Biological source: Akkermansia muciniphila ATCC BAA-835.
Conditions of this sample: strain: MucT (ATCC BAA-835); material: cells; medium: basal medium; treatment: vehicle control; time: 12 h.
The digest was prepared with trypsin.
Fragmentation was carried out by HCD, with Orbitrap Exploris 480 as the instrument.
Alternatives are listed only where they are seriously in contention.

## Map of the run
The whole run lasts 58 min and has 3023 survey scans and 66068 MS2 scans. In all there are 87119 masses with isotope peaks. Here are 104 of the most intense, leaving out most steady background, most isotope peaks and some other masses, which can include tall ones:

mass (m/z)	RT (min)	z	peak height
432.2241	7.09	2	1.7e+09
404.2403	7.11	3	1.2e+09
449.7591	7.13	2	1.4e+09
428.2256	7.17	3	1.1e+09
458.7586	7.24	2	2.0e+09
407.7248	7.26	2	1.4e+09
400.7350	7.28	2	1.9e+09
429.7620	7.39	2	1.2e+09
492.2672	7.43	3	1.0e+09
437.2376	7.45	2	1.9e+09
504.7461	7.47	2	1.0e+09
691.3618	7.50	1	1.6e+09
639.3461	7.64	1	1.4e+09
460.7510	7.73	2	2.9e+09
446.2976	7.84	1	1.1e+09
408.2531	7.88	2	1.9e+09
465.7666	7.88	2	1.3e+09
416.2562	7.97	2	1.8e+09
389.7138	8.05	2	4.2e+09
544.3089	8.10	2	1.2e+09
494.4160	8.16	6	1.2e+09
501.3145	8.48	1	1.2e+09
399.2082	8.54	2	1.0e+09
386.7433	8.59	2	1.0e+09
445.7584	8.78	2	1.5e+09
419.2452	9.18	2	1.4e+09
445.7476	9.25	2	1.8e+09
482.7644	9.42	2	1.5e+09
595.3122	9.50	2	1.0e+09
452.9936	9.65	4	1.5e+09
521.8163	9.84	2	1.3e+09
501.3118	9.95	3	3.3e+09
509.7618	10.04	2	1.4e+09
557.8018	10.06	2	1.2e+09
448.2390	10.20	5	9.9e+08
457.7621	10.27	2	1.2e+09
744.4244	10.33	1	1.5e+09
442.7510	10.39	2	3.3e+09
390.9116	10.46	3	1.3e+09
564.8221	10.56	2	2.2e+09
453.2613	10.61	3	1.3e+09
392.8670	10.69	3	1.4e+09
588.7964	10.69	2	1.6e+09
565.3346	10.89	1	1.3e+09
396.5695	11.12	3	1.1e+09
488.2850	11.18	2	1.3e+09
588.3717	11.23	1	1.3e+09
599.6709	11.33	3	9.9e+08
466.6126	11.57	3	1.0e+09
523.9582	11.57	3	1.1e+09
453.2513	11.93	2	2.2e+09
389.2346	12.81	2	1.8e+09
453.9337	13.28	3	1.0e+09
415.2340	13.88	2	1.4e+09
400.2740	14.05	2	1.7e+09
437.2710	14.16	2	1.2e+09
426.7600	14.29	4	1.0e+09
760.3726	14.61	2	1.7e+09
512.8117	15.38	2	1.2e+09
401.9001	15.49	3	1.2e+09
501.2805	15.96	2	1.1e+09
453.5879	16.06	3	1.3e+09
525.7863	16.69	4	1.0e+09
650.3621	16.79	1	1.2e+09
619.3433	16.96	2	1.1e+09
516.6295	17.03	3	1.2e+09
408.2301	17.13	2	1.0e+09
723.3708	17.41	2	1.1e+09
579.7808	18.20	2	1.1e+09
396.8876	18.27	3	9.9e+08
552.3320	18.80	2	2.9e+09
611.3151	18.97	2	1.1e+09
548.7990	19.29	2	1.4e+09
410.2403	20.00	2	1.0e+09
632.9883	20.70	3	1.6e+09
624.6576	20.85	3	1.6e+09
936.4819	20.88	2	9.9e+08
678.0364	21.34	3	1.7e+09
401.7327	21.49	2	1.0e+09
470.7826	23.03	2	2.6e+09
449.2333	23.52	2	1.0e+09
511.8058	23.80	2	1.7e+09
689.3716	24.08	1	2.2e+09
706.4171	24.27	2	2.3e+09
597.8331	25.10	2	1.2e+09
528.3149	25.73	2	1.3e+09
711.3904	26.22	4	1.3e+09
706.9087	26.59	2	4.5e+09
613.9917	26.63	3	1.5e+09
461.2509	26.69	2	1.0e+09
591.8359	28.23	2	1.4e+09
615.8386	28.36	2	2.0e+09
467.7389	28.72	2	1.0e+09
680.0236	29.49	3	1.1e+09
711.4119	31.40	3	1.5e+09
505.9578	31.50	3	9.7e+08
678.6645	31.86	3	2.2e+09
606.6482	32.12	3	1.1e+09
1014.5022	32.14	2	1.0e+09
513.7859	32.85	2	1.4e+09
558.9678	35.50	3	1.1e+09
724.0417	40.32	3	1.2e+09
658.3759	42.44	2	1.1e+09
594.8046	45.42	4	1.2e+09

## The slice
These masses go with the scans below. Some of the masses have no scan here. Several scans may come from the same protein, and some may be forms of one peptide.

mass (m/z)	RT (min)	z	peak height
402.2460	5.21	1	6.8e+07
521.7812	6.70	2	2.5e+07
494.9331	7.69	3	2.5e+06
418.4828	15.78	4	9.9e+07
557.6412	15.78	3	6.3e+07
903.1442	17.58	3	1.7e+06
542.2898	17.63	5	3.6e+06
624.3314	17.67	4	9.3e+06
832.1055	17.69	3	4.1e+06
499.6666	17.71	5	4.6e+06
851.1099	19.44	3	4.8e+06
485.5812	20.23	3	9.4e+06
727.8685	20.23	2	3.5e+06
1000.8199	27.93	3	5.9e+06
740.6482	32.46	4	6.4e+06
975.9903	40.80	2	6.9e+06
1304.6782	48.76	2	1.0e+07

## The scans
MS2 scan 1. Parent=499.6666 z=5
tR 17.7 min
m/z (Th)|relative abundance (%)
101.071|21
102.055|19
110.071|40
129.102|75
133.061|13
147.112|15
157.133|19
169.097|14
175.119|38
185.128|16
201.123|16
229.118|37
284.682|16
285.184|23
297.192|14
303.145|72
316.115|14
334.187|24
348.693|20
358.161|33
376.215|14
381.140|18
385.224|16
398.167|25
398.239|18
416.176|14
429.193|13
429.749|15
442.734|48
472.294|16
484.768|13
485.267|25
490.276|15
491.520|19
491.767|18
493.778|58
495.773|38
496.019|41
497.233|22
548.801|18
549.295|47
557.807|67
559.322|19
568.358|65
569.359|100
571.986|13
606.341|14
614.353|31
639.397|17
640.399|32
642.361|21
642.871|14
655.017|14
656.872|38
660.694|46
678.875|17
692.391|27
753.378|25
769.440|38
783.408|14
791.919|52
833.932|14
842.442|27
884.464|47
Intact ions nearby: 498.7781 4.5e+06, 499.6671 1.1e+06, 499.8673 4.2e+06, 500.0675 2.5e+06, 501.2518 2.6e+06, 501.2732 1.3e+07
Best match: QEASVPAKTPEELQQEELRRR (confident, 99%)
Protein: Protein-export membrane protein SecG (Amuc_0746, B2UQ47)
Fragment assignments: 101.071 a1, 102.055 immonium E, 175.119 y1, 297.192 internal PAK, 398.167 b4-H2O, 398.239 internal PAKT, 416.176 b4, 429.749 y6²⁺, 484.768 y7-H2O²⁺, 485.267 y7-NH3²⁺, 493.778 y7²⁺, 497.233 b5-H2O, 548.801 y8-H2O²⁺, 549.295 y8-NH3²⁺, 557.807 y8²⁺, 614.353 y9²⁺, 660.694 y16³⁺, 678.875 y10²⁺, 783.408 y12-NH3²⁺, 791.919 y12²⁺, 833.932 y13-NH3²⁺, 842.442 y13²⁺

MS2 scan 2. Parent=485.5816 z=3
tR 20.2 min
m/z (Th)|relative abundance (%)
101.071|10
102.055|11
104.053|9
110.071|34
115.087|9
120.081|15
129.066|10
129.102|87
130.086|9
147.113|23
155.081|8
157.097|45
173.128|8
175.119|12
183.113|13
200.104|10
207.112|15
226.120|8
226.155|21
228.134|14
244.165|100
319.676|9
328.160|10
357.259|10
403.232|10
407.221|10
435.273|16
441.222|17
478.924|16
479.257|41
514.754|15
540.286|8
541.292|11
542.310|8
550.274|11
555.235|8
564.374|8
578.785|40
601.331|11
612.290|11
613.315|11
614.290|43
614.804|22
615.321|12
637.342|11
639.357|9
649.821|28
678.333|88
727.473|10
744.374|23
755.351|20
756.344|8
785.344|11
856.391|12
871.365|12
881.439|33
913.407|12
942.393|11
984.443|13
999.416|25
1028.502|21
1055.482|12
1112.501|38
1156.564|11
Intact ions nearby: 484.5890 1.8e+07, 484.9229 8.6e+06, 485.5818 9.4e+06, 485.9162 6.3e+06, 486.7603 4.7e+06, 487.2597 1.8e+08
Best match: VGAAGAFHEEELPK (confident, 99%)
Protein: MotA/TolQ/ExbB proton channel (Amuc_1238, B2URH8)
Fragment assignments: 101.071 internal GA-CO, 102.055 immonium E, 110.071 immonium H, 120.081 immonium F, 129.066 internal GA, 129.102 a2, 130.086 y1-NH3, 147.113 y1, 157.097 b2, 200.104 internal GAA, 226.155 y2-H2O, 228.134 b3, 244.165 y2, 441.222 y7²⁺, 514.754 y8²⁺, 550.274 y9²⁺, 578.785 y10²⁺, 649.821 y12²⁺, 678.333 y13²⁺, 744.374 y6, 881.439 y7, 1028.502 y8, 1156.564 y10

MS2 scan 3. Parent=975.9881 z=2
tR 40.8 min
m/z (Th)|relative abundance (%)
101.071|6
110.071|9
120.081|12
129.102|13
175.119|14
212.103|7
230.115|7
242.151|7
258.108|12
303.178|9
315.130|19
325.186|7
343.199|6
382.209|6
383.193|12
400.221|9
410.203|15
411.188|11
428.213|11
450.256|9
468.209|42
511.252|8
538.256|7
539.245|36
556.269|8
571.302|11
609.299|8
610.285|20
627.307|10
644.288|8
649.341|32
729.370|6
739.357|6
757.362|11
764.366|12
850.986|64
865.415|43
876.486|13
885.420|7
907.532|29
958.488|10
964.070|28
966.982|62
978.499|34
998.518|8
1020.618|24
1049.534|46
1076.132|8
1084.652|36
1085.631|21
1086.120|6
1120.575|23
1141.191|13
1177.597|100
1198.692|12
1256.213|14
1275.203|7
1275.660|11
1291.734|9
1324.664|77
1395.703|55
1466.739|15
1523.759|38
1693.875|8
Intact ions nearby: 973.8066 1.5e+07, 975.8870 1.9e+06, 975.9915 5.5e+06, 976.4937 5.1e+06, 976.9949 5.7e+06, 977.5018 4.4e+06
Best match: QEGLGAAFGAAITDQAFGAR (confident, 99%)
Protein: Protein-export membrane protein SecG (Amuc_0746, B2UQ47)
Fragment assignments: 101.071 a1, 120.081 immonium F, 175.119 y1, 230.115 a2, 242.151 internal LGA, 258.108 b2, 303.178 y3, 315.130 b3, 400.221 a4, 410.203 b4-H2O, 411.188 b4-NH3, 428.213 b4, 468.209 b5-NH3, 538.256 b6-H2O, 539.245 b6-NH3, 556.269 b6, 609.299 b7-H2O, 610.285 b7-NH3, 627.307 b7, 649.341 y6, 764.366 y7, 865.415 y8, 966.982 precursor-H2O²⁺, 978.499 y9, 1049.534 y10, 1120.575 y11, 1177.597 y12, 1324.664 y13, 1395.703 y14, 1466.739 y15, 1523.759 y16, 1693.875 y18

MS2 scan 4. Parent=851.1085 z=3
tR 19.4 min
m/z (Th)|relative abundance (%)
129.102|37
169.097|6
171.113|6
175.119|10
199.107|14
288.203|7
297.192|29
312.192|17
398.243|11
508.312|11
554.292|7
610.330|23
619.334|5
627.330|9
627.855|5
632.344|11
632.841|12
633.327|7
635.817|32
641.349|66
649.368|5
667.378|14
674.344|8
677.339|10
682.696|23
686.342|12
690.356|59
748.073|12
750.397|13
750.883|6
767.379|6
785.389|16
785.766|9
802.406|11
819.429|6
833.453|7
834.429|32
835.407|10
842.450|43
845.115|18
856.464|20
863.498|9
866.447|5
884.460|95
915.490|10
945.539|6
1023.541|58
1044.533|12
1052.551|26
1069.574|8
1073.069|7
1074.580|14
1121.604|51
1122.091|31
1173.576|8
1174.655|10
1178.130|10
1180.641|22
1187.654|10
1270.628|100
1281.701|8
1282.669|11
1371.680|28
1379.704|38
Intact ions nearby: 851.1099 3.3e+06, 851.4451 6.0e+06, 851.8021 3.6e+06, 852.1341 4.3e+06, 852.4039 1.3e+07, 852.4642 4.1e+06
Best match: AAARQEASVPAKTPEELQQEELR (confident, 99%)
Protein: Protein-export membrane protein SecG (Amuc_0746, B2UQ47)
Fragment assignments: 169.097 internal PA, 171.113 internal TP-CO, 175.119 y1, 199.107 internal TP, 288.203 y2, 297.192 internal PAK, 398.243 internal PAKT, 632.344 b13-H2O²⁺, 632.841 b13-NH3²⁺, 635.817 y10²⁺, 641.349 b13²⁺, 674.344 y5, 677.339 y11-H2O²⁺, 686.342 y11²⁺, 767.379 b8-H2O, 785.389 b8, 802.406 y6, 834.429 y14²⁺, 856.464 a9, 866.447 b9-H2O, 884.460 b9, 915.490 y7, 1044.533 y8, 1052.551 b11, 1173.576 y9, 1180.641 b12, 1270.628 y10, 1281.701 b13, 1371.680 y11

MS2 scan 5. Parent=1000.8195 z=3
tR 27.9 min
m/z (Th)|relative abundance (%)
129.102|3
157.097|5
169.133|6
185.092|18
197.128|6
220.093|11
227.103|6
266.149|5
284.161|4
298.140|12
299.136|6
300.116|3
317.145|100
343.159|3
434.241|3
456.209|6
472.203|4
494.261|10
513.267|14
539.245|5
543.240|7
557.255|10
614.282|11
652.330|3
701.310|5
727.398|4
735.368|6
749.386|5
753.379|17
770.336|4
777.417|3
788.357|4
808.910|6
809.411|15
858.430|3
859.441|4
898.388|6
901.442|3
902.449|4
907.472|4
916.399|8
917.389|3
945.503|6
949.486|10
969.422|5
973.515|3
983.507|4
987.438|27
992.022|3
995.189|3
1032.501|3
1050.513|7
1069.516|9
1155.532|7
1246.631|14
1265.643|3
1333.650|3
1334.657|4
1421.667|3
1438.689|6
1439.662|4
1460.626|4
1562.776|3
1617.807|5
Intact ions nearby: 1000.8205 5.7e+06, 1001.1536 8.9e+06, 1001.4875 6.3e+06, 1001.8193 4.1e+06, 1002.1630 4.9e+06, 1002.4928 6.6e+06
Best match: AAEAEAASSQAPAPSVPEAPVPASAETPVPSN (confident, 99%)
Protein: Protein-export membrane protein SecG (Amuc_0746, B2UQ47)
Fragment assignments: 157.097 internal PS-CO, 169.133 internal VP-CO, 185.092 internal PS, 197.128 internal VP, 220.093 y2, 227.103 internal PE, 266.149 internal PAP, 284.161 internal PSV, 298.140 internal PEA, 299.136 y3-H2O, 300.116 y3-NH3, 317.145 y3, 343.159 b4, 456.209 internal PASAE, 472.203 b5, 494.261 internal PEAPV, 513.267 y5, 543.240 b6, 557.255 internal PASAET, 614.282 b7, 701.310 b8, 770.336 b9-H2O, 898.388 b10-H2O, 916.399 b10, 969.422 b11-H2O, 987.438 b11, 1069.516 y11, 1155.532 b13, 1265.643 y13, 1421.667 b16-NH3, 1438.689 b16, 1562.776 y16

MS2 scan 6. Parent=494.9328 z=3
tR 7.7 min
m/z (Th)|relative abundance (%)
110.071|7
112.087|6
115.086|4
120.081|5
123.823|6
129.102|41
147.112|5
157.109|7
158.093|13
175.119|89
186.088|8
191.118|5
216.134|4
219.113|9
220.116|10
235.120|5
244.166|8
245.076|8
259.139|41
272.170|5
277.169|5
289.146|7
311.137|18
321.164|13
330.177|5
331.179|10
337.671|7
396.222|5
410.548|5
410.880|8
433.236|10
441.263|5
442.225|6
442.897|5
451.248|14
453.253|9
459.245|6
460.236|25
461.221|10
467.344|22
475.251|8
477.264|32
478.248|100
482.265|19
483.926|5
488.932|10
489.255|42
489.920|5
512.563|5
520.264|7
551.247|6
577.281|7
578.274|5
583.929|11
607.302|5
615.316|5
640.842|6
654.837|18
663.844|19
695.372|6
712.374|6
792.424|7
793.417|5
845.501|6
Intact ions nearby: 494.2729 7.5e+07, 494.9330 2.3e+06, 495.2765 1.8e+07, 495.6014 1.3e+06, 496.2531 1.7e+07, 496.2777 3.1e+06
Best match: RPHEGPPPRFHR (confident, 99%)
Protein: Uncharacterized protein (Amuc_1456, B2UL05)
Fragment assignments: 110.071 immonium H, 112.087 immonium R-NH3, 120.081 immonium F, 157.109 y1-H2O, 158.093 y1-NH3, 175.119 y1, 289.146 b5²⁺, 337.671 b6²⁺, 410.548 y10³⁺, 442.897 y11³⁺, 459.245 y3, 482.265 y8²⁺, 488.932 precursor-H2O³⁺, 489.255 precursor-NH3³⁺, 520.264 b4, 577.281 b5, 615.316 y10²⁺, 654.837 b11²⁺, 663.844 y11²⁺, 695.372 y5-NH3, 792.424 y6-NH3

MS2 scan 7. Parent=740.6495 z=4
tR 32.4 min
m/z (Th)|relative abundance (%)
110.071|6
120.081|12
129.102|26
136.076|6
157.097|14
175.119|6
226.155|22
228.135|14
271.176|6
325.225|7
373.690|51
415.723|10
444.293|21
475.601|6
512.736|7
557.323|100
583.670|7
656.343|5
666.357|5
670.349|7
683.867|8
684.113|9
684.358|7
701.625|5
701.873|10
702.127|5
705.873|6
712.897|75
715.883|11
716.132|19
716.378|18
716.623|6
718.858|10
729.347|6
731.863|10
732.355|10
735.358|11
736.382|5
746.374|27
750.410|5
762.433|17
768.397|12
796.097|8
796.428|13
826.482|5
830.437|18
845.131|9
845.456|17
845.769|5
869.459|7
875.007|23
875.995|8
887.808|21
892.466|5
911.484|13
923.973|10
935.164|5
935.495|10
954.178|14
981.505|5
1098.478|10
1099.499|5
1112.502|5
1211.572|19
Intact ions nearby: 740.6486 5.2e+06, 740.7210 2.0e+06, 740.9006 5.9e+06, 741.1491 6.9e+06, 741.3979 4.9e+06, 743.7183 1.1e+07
Best match: VGAAGAFHEEELPKVPVDPTSLRDVRGL (confident, 99%)
Protein: MotA/TolQ/ExbB proton channel (Amuc_1238, B2URH8)
Fragment assignments: 110.071 immonium H, 120.081 immonium F, 129.102 a2, 157.097 b2, 226.155 internal PK, 228.135 b3, 325.225 internal PKV, 444.293 y4, 475.601 y13³⁺, 557.323 y10²⁺, 583.670 y16³⁺, 670.349 internal PTSLRD, 683.867 y25⁴⁺, 684.113 y25⁴⁺ iso1, 684.358 y25⁴⁺ iso2, 701.625 y26⁴⁺, 701.873 y26⁴⁺ iso1, 702.127 y26⁴⁺ iso2, 712.897 y13²⁺, 715.883 y27⁴⁺, 716.132 y27⁴⁺ iso1, 716.378 y27⁴⁺ iso2, 716.623 y27⁴⁺ iso3, 718.858 b14²⁺, 750.410 y20³⁺, 762.433 y14²⁺, 768.397 b15²⁺, 796.097 y21³⁺, 796.428 y21³⁺ iso1, 826.482 y15²⁺, 875.007 y16²⁺, 887.808 y24³⁺, 911.484 y25³⁺, 923.973 b18²⁺, 935.164 y26³⁺, 935.495 y26³⁺ iso1, 954.178 y27³⁺, 1098.478 b11, 1211.572 b12

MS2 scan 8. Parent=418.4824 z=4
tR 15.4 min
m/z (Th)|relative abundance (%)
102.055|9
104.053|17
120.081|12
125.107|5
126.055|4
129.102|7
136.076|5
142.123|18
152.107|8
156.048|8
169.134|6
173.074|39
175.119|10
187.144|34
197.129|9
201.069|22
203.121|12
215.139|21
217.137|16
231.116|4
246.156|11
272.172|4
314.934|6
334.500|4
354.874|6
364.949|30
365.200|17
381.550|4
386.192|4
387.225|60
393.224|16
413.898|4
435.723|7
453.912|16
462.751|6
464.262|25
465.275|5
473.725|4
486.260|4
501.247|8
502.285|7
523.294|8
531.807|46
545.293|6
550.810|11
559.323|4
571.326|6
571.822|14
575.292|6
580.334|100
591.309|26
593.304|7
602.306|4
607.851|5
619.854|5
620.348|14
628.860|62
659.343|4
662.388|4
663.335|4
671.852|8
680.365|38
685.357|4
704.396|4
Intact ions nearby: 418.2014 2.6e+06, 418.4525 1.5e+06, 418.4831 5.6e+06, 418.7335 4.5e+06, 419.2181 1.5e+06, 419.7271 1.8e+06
Best match: LTPCPPPFRPHRPR (confident, 99%)
Protein: Uncharacterized protein (Amuc_1456, B2UL05)
Fragment assignments: 120.081 immonium F, 173.074 internal PC-CO, 175.119 y1, 187.144 a2, 197.129 b2-H2O, 201.069 internal PC, 215.139 b2, 272.172 y2, 354.874 y8³⁺, 364.949 y12⁴⁺, 365.200 y12⁴⁺ iso1, 387.225 y9³⁺, 453.912 y11³⁺, 486.260 y12³⁺, 523.294 y8-NH3²⁺, 531.807 y8²⁺, 571.822 y9-NH3²⁺, 580.334 y9²⁺, 620.348 y10-NH3²⁺, 628.860 y10²⁺, 662.388 y5, 671.852 y11-NH3²⁺, 680.365 y11²⁺

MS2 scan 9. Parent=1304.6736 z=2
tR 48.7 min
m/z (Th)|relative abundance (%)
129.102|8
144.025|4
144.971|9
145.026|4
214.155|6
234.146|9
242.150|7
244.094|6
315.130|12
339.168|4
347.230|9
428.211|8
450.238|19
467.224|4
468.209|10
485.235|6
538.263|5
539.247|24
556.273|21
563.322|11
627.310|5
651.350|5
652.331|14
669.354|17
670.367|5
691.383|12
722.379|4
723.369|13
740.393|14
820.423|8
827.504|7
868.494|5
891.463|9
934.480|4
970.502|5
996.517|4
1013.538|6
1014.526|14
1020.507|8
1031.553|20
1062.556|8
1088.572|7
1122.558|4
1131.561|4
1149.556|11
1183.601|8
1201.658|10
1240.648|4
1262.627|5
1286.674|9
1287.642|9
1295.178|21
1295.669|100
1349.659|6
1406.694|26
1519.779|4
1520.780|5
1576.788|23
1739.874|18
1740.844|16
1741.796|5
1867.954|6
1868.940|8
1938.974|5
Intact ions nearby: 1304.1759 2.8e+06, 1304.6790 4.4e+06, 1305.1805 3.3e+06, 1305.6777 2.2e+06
Relative to scan 3, this peptide measures about 657.37 Da heavier. Recurring here: that scan's b3, b4, b6 and b7.
Best match: QEGLGAAFGAAITDQAFGARTTDVLK (possible, 60%)
Protein: Protein-export membrane protein SecG (Amuc_0746, B2UQ47), if the peptide is right
Fragment assignments: 129.102 y1-H2O, 242.150 internal LGA, 315.130 b3, 428.211 b4, 467.224 b5-H2O, 468.209 b5-NH3, 485.235 b5, 538.263 b6-H2O, 539.247 b6-NH3, 556.273 b6, 627.310 b7, 1062.556 y21²⁺, 1240.648 y25²⁺, 1295.669 precursor-H2O²⁺

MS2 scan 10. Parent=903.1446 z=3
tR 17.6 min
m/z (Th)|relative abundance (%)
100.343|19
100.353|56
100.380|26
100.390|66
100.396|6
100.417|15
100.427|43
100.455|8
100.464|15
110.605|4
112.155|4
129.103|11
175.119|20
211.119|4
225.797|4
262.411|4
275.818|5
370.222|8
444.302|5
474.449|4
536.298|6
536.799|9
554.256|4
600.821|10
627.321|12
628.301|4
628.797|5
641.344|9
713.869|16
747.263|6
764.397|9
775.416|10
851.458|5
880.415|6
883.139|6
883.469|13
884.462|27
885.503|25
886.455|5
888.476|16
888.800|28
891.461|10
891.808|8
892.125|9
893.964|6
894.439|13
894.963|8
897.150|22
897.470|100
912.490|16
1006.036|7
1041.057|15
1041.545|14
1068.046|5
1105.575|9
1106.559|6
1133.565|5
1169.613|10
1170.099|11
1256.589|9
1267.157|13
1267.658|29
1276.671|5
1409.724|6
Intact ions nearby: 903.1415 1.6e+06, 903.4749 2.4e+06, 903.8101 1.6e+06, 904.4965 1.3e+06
Against scan 4, the neutral mass is about 156.11 Da heavier. The peaks in common include that scan's b9, b13²⁺ and y1. Moved by the same mass, divided by the ion's charge: that scan's y2 to 444.302 (y3 here), y10²⁺ to 713.869 (y11²⁺ here), y11²⁺ to 764.397 (y12²⁺ here), y14²⁺ to 912.490 (y15²⁺ here).
Best match: AAARQEASVPAKTPEELQQEELRR (probable, 90%)
Protein: Protein-export membrane protein SecG (Amuc_0746, B2UQ47)
Fragment assignments: 175.119 y1, 370.222 b4, 444.302 y3, 536.298 y8²⁺, 600.821 y9²⁺, 627.321 b6, 641.344 b13²⁺, 713.869 y11²⁺, 764.397 y12²⁺, 884.462 b9, 897.150 precursor-H2O³⁺, 897.470 precursor-NH3³⁺, 912.490 y15²⁺, 1041.057 y18²⁺, 1068.046 b20²⁺, 1105.575 y19²⁺, 1169.613 y20²⁺, 1267.157 b23²⁺, 1267.658 b23²⁺ iso1, 1409.724 y11-NH3

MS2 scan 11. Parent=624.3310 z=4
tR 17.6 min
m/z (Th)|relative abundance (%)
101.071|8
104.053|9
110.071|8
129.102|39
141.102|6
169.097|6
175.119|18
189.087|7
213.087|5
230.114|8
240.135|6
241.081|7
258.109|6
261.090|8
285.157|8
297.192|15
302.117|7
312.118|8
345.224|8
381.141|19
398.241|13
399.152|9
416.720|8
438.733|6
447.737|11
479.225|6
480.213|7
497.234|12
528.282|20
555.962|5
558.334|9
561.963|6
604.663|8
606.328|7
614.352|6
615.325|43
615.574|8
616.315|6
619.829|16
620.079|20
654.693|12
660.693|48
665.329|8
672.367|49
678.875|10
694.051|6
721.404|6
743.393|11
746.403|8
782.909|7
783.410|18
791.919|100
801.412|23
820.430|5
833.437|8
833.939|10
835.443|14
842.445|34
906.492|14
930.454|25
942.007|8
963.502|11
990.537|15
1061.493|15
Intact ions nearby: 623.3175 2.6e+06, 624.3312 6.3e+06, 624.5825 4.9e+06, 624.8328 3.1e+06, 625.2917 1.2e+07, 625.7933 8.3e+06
The same neutral mass as scan 1, in a different charge state and at about the same time. The peaks in common include scan 1's y1, y9²⁺, y10²⁺, y12²⁺, y13²⁺ and y16³⁺.
Best match: QEASVPAKTPEELQQEELRRR (confident, 99%)
Protein: Protein-export membrane protein SecG (Amuc_0746, B2UQ47)
Fragment assignments: 101.071 a1, 141.102 internal PA-CO, 169.097 internal PA, 175.119 y1, 230.114 a2, 241.081 b2-NH3, 258.109 b2, 297.192 internal PAK, 312.118 b3-NH3, 398.241 internal PAKT, 399.152 b4-NH3, 447.737 b9-H2O²⁺, 497.234 b5-H2O, 528.282 y12³⁺, 561.963 y13³⁺, 604.663 y14³⁺, 614.352 y9²⁺, 619.829 precursor-H2O⁴⁺, 620.079 precursor-NH3⁴⁺, 660.693 y16³⁺, 665.329 b7-H2O, 678.875 y10²⁺, 743.393 y11²⁺, 746.403 y19³⁺, 782.909 y12-H2O²⁺, 783.410 y12-NH3²⁺, 791.919 y12²⁺, 833.437 y13-H2O²⁺, 833.939 y13-H2O²⁺ iso1, 842.445 y13²⁺, 906.492 y14²⁺, 942.007 y15²⁺, 990.537 y16²⁺
Probable second peptide in the scan: STMEEPTEGLR (2+, m/z 625.29): 189.087 b2, 345.224 y3, 672.367 y6, 801.412 y7, 930.454 y8, 1061.493 y9

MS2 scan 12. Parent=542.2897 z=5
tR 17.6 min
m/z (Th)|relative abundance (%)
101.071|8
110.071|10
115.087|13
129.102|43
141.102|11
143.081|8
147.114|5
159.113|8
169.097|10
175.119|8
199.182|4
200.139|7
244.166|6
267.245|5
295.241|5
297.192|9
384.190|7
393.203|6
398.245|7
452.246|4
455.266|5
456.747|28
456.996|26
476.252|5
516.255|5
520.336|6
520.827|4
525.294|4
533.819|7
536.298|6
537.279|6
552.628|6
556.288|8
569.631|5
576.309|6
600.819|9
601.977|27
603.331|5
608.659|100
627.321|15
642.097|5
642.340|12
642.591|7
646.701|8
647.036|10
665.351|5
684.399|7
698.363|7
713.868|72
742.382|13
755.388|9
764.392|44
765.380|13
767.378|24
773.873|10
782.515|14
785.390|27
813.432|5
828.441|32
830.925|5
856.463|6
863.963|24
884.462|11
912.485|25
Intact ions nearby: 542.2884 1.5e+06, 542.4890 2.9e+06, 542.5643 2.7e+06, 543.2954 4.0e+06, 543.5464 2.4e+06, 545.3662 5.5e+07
Same neutral mass as scan 10, in a different charge state and at about the same time. The peaks in common include scan 10's b6, b9, y1, y8²⁺, y9²⁺, y11²⁺, y12²⁺ and y15²⁺.
Best match: AAARQEASVPAKTPEELQQEELRR (confident, 99%)
Protein: Protein-export membrane protein SecG (Amuc_0746, B2UQ47)
Fragment assignments: 101.071 immonium Q, 115.087 a2, 141.102 internal PA-CO, 143.081 b2, 169.097 internal PA, 175.119 y1, 200.139 internal AK, 297.192 internal PAK, 384.190 b8-H2O²⁺, 393.203 b8²⁺, 476.252 y11³⁺, 536.298 y8²⁺, 552.628 y13³⁺, 576.309 y14³⁺, 600.819 y9²⁺, 608.659 y15³⁺, 627.321 b6, 665.351 y10²⁺, 698.363 b7, 713.868 y11²⁺, 755.388 b21³⁺, 764.392 y12²⁺, 767.378 b8-H2O, 785.390 b8, 813.432 y6-NH3, 828.441 y13²⁺, 856.463 a9, 863.963 y14²⁺, 884.462 b9, 912.485 y15²⁺

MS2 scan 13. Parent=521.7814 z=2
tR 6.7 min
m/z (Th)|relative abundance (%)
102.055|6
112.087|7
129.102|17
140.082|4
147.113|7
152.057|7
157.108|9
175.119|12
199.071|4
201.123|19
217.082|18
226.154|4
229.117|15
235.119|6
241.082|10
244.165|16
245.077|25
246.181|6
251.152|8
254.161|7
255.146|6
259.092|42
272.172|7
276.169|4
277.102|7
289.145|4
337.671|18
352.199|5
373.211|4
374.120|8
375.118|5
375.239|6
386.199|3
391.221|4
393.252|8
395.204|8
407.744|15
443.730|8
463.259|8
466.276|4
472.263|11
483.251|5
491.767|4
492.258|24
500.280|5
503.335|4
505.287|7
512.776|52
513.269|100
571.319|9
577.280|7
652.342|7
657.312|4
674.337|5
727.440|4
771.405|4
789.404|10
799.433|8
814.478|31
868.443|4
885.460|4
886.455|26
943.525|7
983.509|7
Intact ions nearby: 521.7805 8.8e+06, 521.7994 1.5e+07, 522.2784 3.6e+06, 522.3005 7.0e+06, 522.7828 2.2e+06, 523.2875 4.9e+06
Against scan 6, this peptide measures about 440.23 Da lighter. Shared peaks include that scan's b5, b5²⁺, b6²⁺ and y1. Shifted by that mass, divided by the ion's charge: scan 6's y10²⁺ to 395.204 (y7²⁺ here), y11²⁺ to 443.730 (y8²⁺ here).
Best match: RPHEGPPPR (confident, 99%)
Protein: Uncharacterized protein (Amuc_1456, B2UL05)
Fragment assignments: 102.055 immonium E, 112.087 immonium R-NH3, 157.108 y1-H2O, 175.119 y1, 235.119 internal PH, 254.161 b2, 255.146 y2-NH3, 272.172 y2, 289.145 b5²⁺, 337.671 b6²⁺, 352.199 y3-NH3, 373.211 b3-H2O, 386.199 b7²⁺, 391.221 b3, 395.204 y7²⁺, 443.730 y8²⁺, 466.276 y4, 512.776 precursor-H2O²⁺, 513.269 precursor-NH3²⁺, 577.280 b5, 652.342 y6, 657.312 b6-NH3, 674.337 b6, 789.404 y7, 868.443 b8, 886.455 y8

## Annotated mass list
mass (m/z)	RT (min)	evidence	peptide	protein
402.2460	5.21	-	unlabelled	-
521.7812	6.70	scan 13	RPHEGPPPR	Uncharacterized protein (B2UL05)
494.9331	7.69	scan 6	RPHEGPPPRFHR	Uncharacterized protein (B2UL05)
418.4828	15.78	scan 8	LTPCPPPFRPHRPR	Uncharacterized protein (B2UL05)
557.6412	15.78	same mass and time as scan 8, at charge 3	LTPCPPPFRPHRPR	Uncharacterized protein (B2UL05)
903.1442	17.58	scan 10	AAARQEASVPAKTPEELQQEELRR	Protein-export membrane protein SecG (B2UQ47)
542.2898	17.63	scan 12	AAARQEASVPAKTPEELQQEELRR	Protein-export membrane protein SecG (B2UQ47)
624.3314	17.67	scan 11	QEASVPAKTPEELQQEELRRR	Protein-export membrane protein SecG (B2UQ47)
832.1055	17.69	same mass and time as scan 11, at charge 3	QEASVPAKTPEELQQEELRRR	Protein-export membrane protein SecG (B2UQ47)
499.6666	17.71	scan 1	QEASVPAKTPEELQQEELRRR	Protein-export membrane protein SecG (B2UQ47)
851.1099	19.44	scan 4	AAARQEASVPAKTPEELQQEELR	Protein-export membrane protein SecG (B2UQ47)
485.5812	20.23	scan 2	VGAAGAFHEEELPK	MotA/TolQ/ExbB proton channel (B2URH8)
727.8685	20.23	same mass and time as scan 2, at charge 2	VGAAGAFHEEELPK	MotA/TolQ/ExbB proton channel (B2URH8)
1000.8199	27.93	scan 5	AAEAEAASSQAPAPSVPEAPVPASAETPVPSN	Protein-export membrane protein SecG (B2UQ47)
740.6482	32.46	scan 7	VGAAGAFHEEELPKVPVDPTSLRDVRGL	MotA/TolQ/ExbB proton channel (B2URH8)
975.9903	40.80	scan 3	QEGLGAAFGAAITDQAFGAR	Protein-export membrane protein SecG (B2UQ47)
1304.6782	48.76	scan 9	QEGLGAAFGAAITDQAFGARTTDVLK (uncertain)	Protein-export membrane protein SecG (B2UQ47), if the peptide is right

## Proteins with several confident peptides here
- Scans 1, 3, 4, 5, 10, 11 and 12: 5 peptides of Protein-export membrane protein SecG (Amuc_0746, B2UQ47). These scans cover residues 38-57 and 103-159 of its 159 residues. Scan 9 may belong here too.
- Scans 2 and 7: 2 peptides of MotA/TolQ/ExbB proton channel (Amuc_1238, B2URH8). These scans cover residues 236-263 of its 263 residues.
- Scans 6, 8 and 13: 3 peptides of Uncharacterized protein (Amuc_1456, B2UL05). These scans cover residues 146-171 of its 172 residues.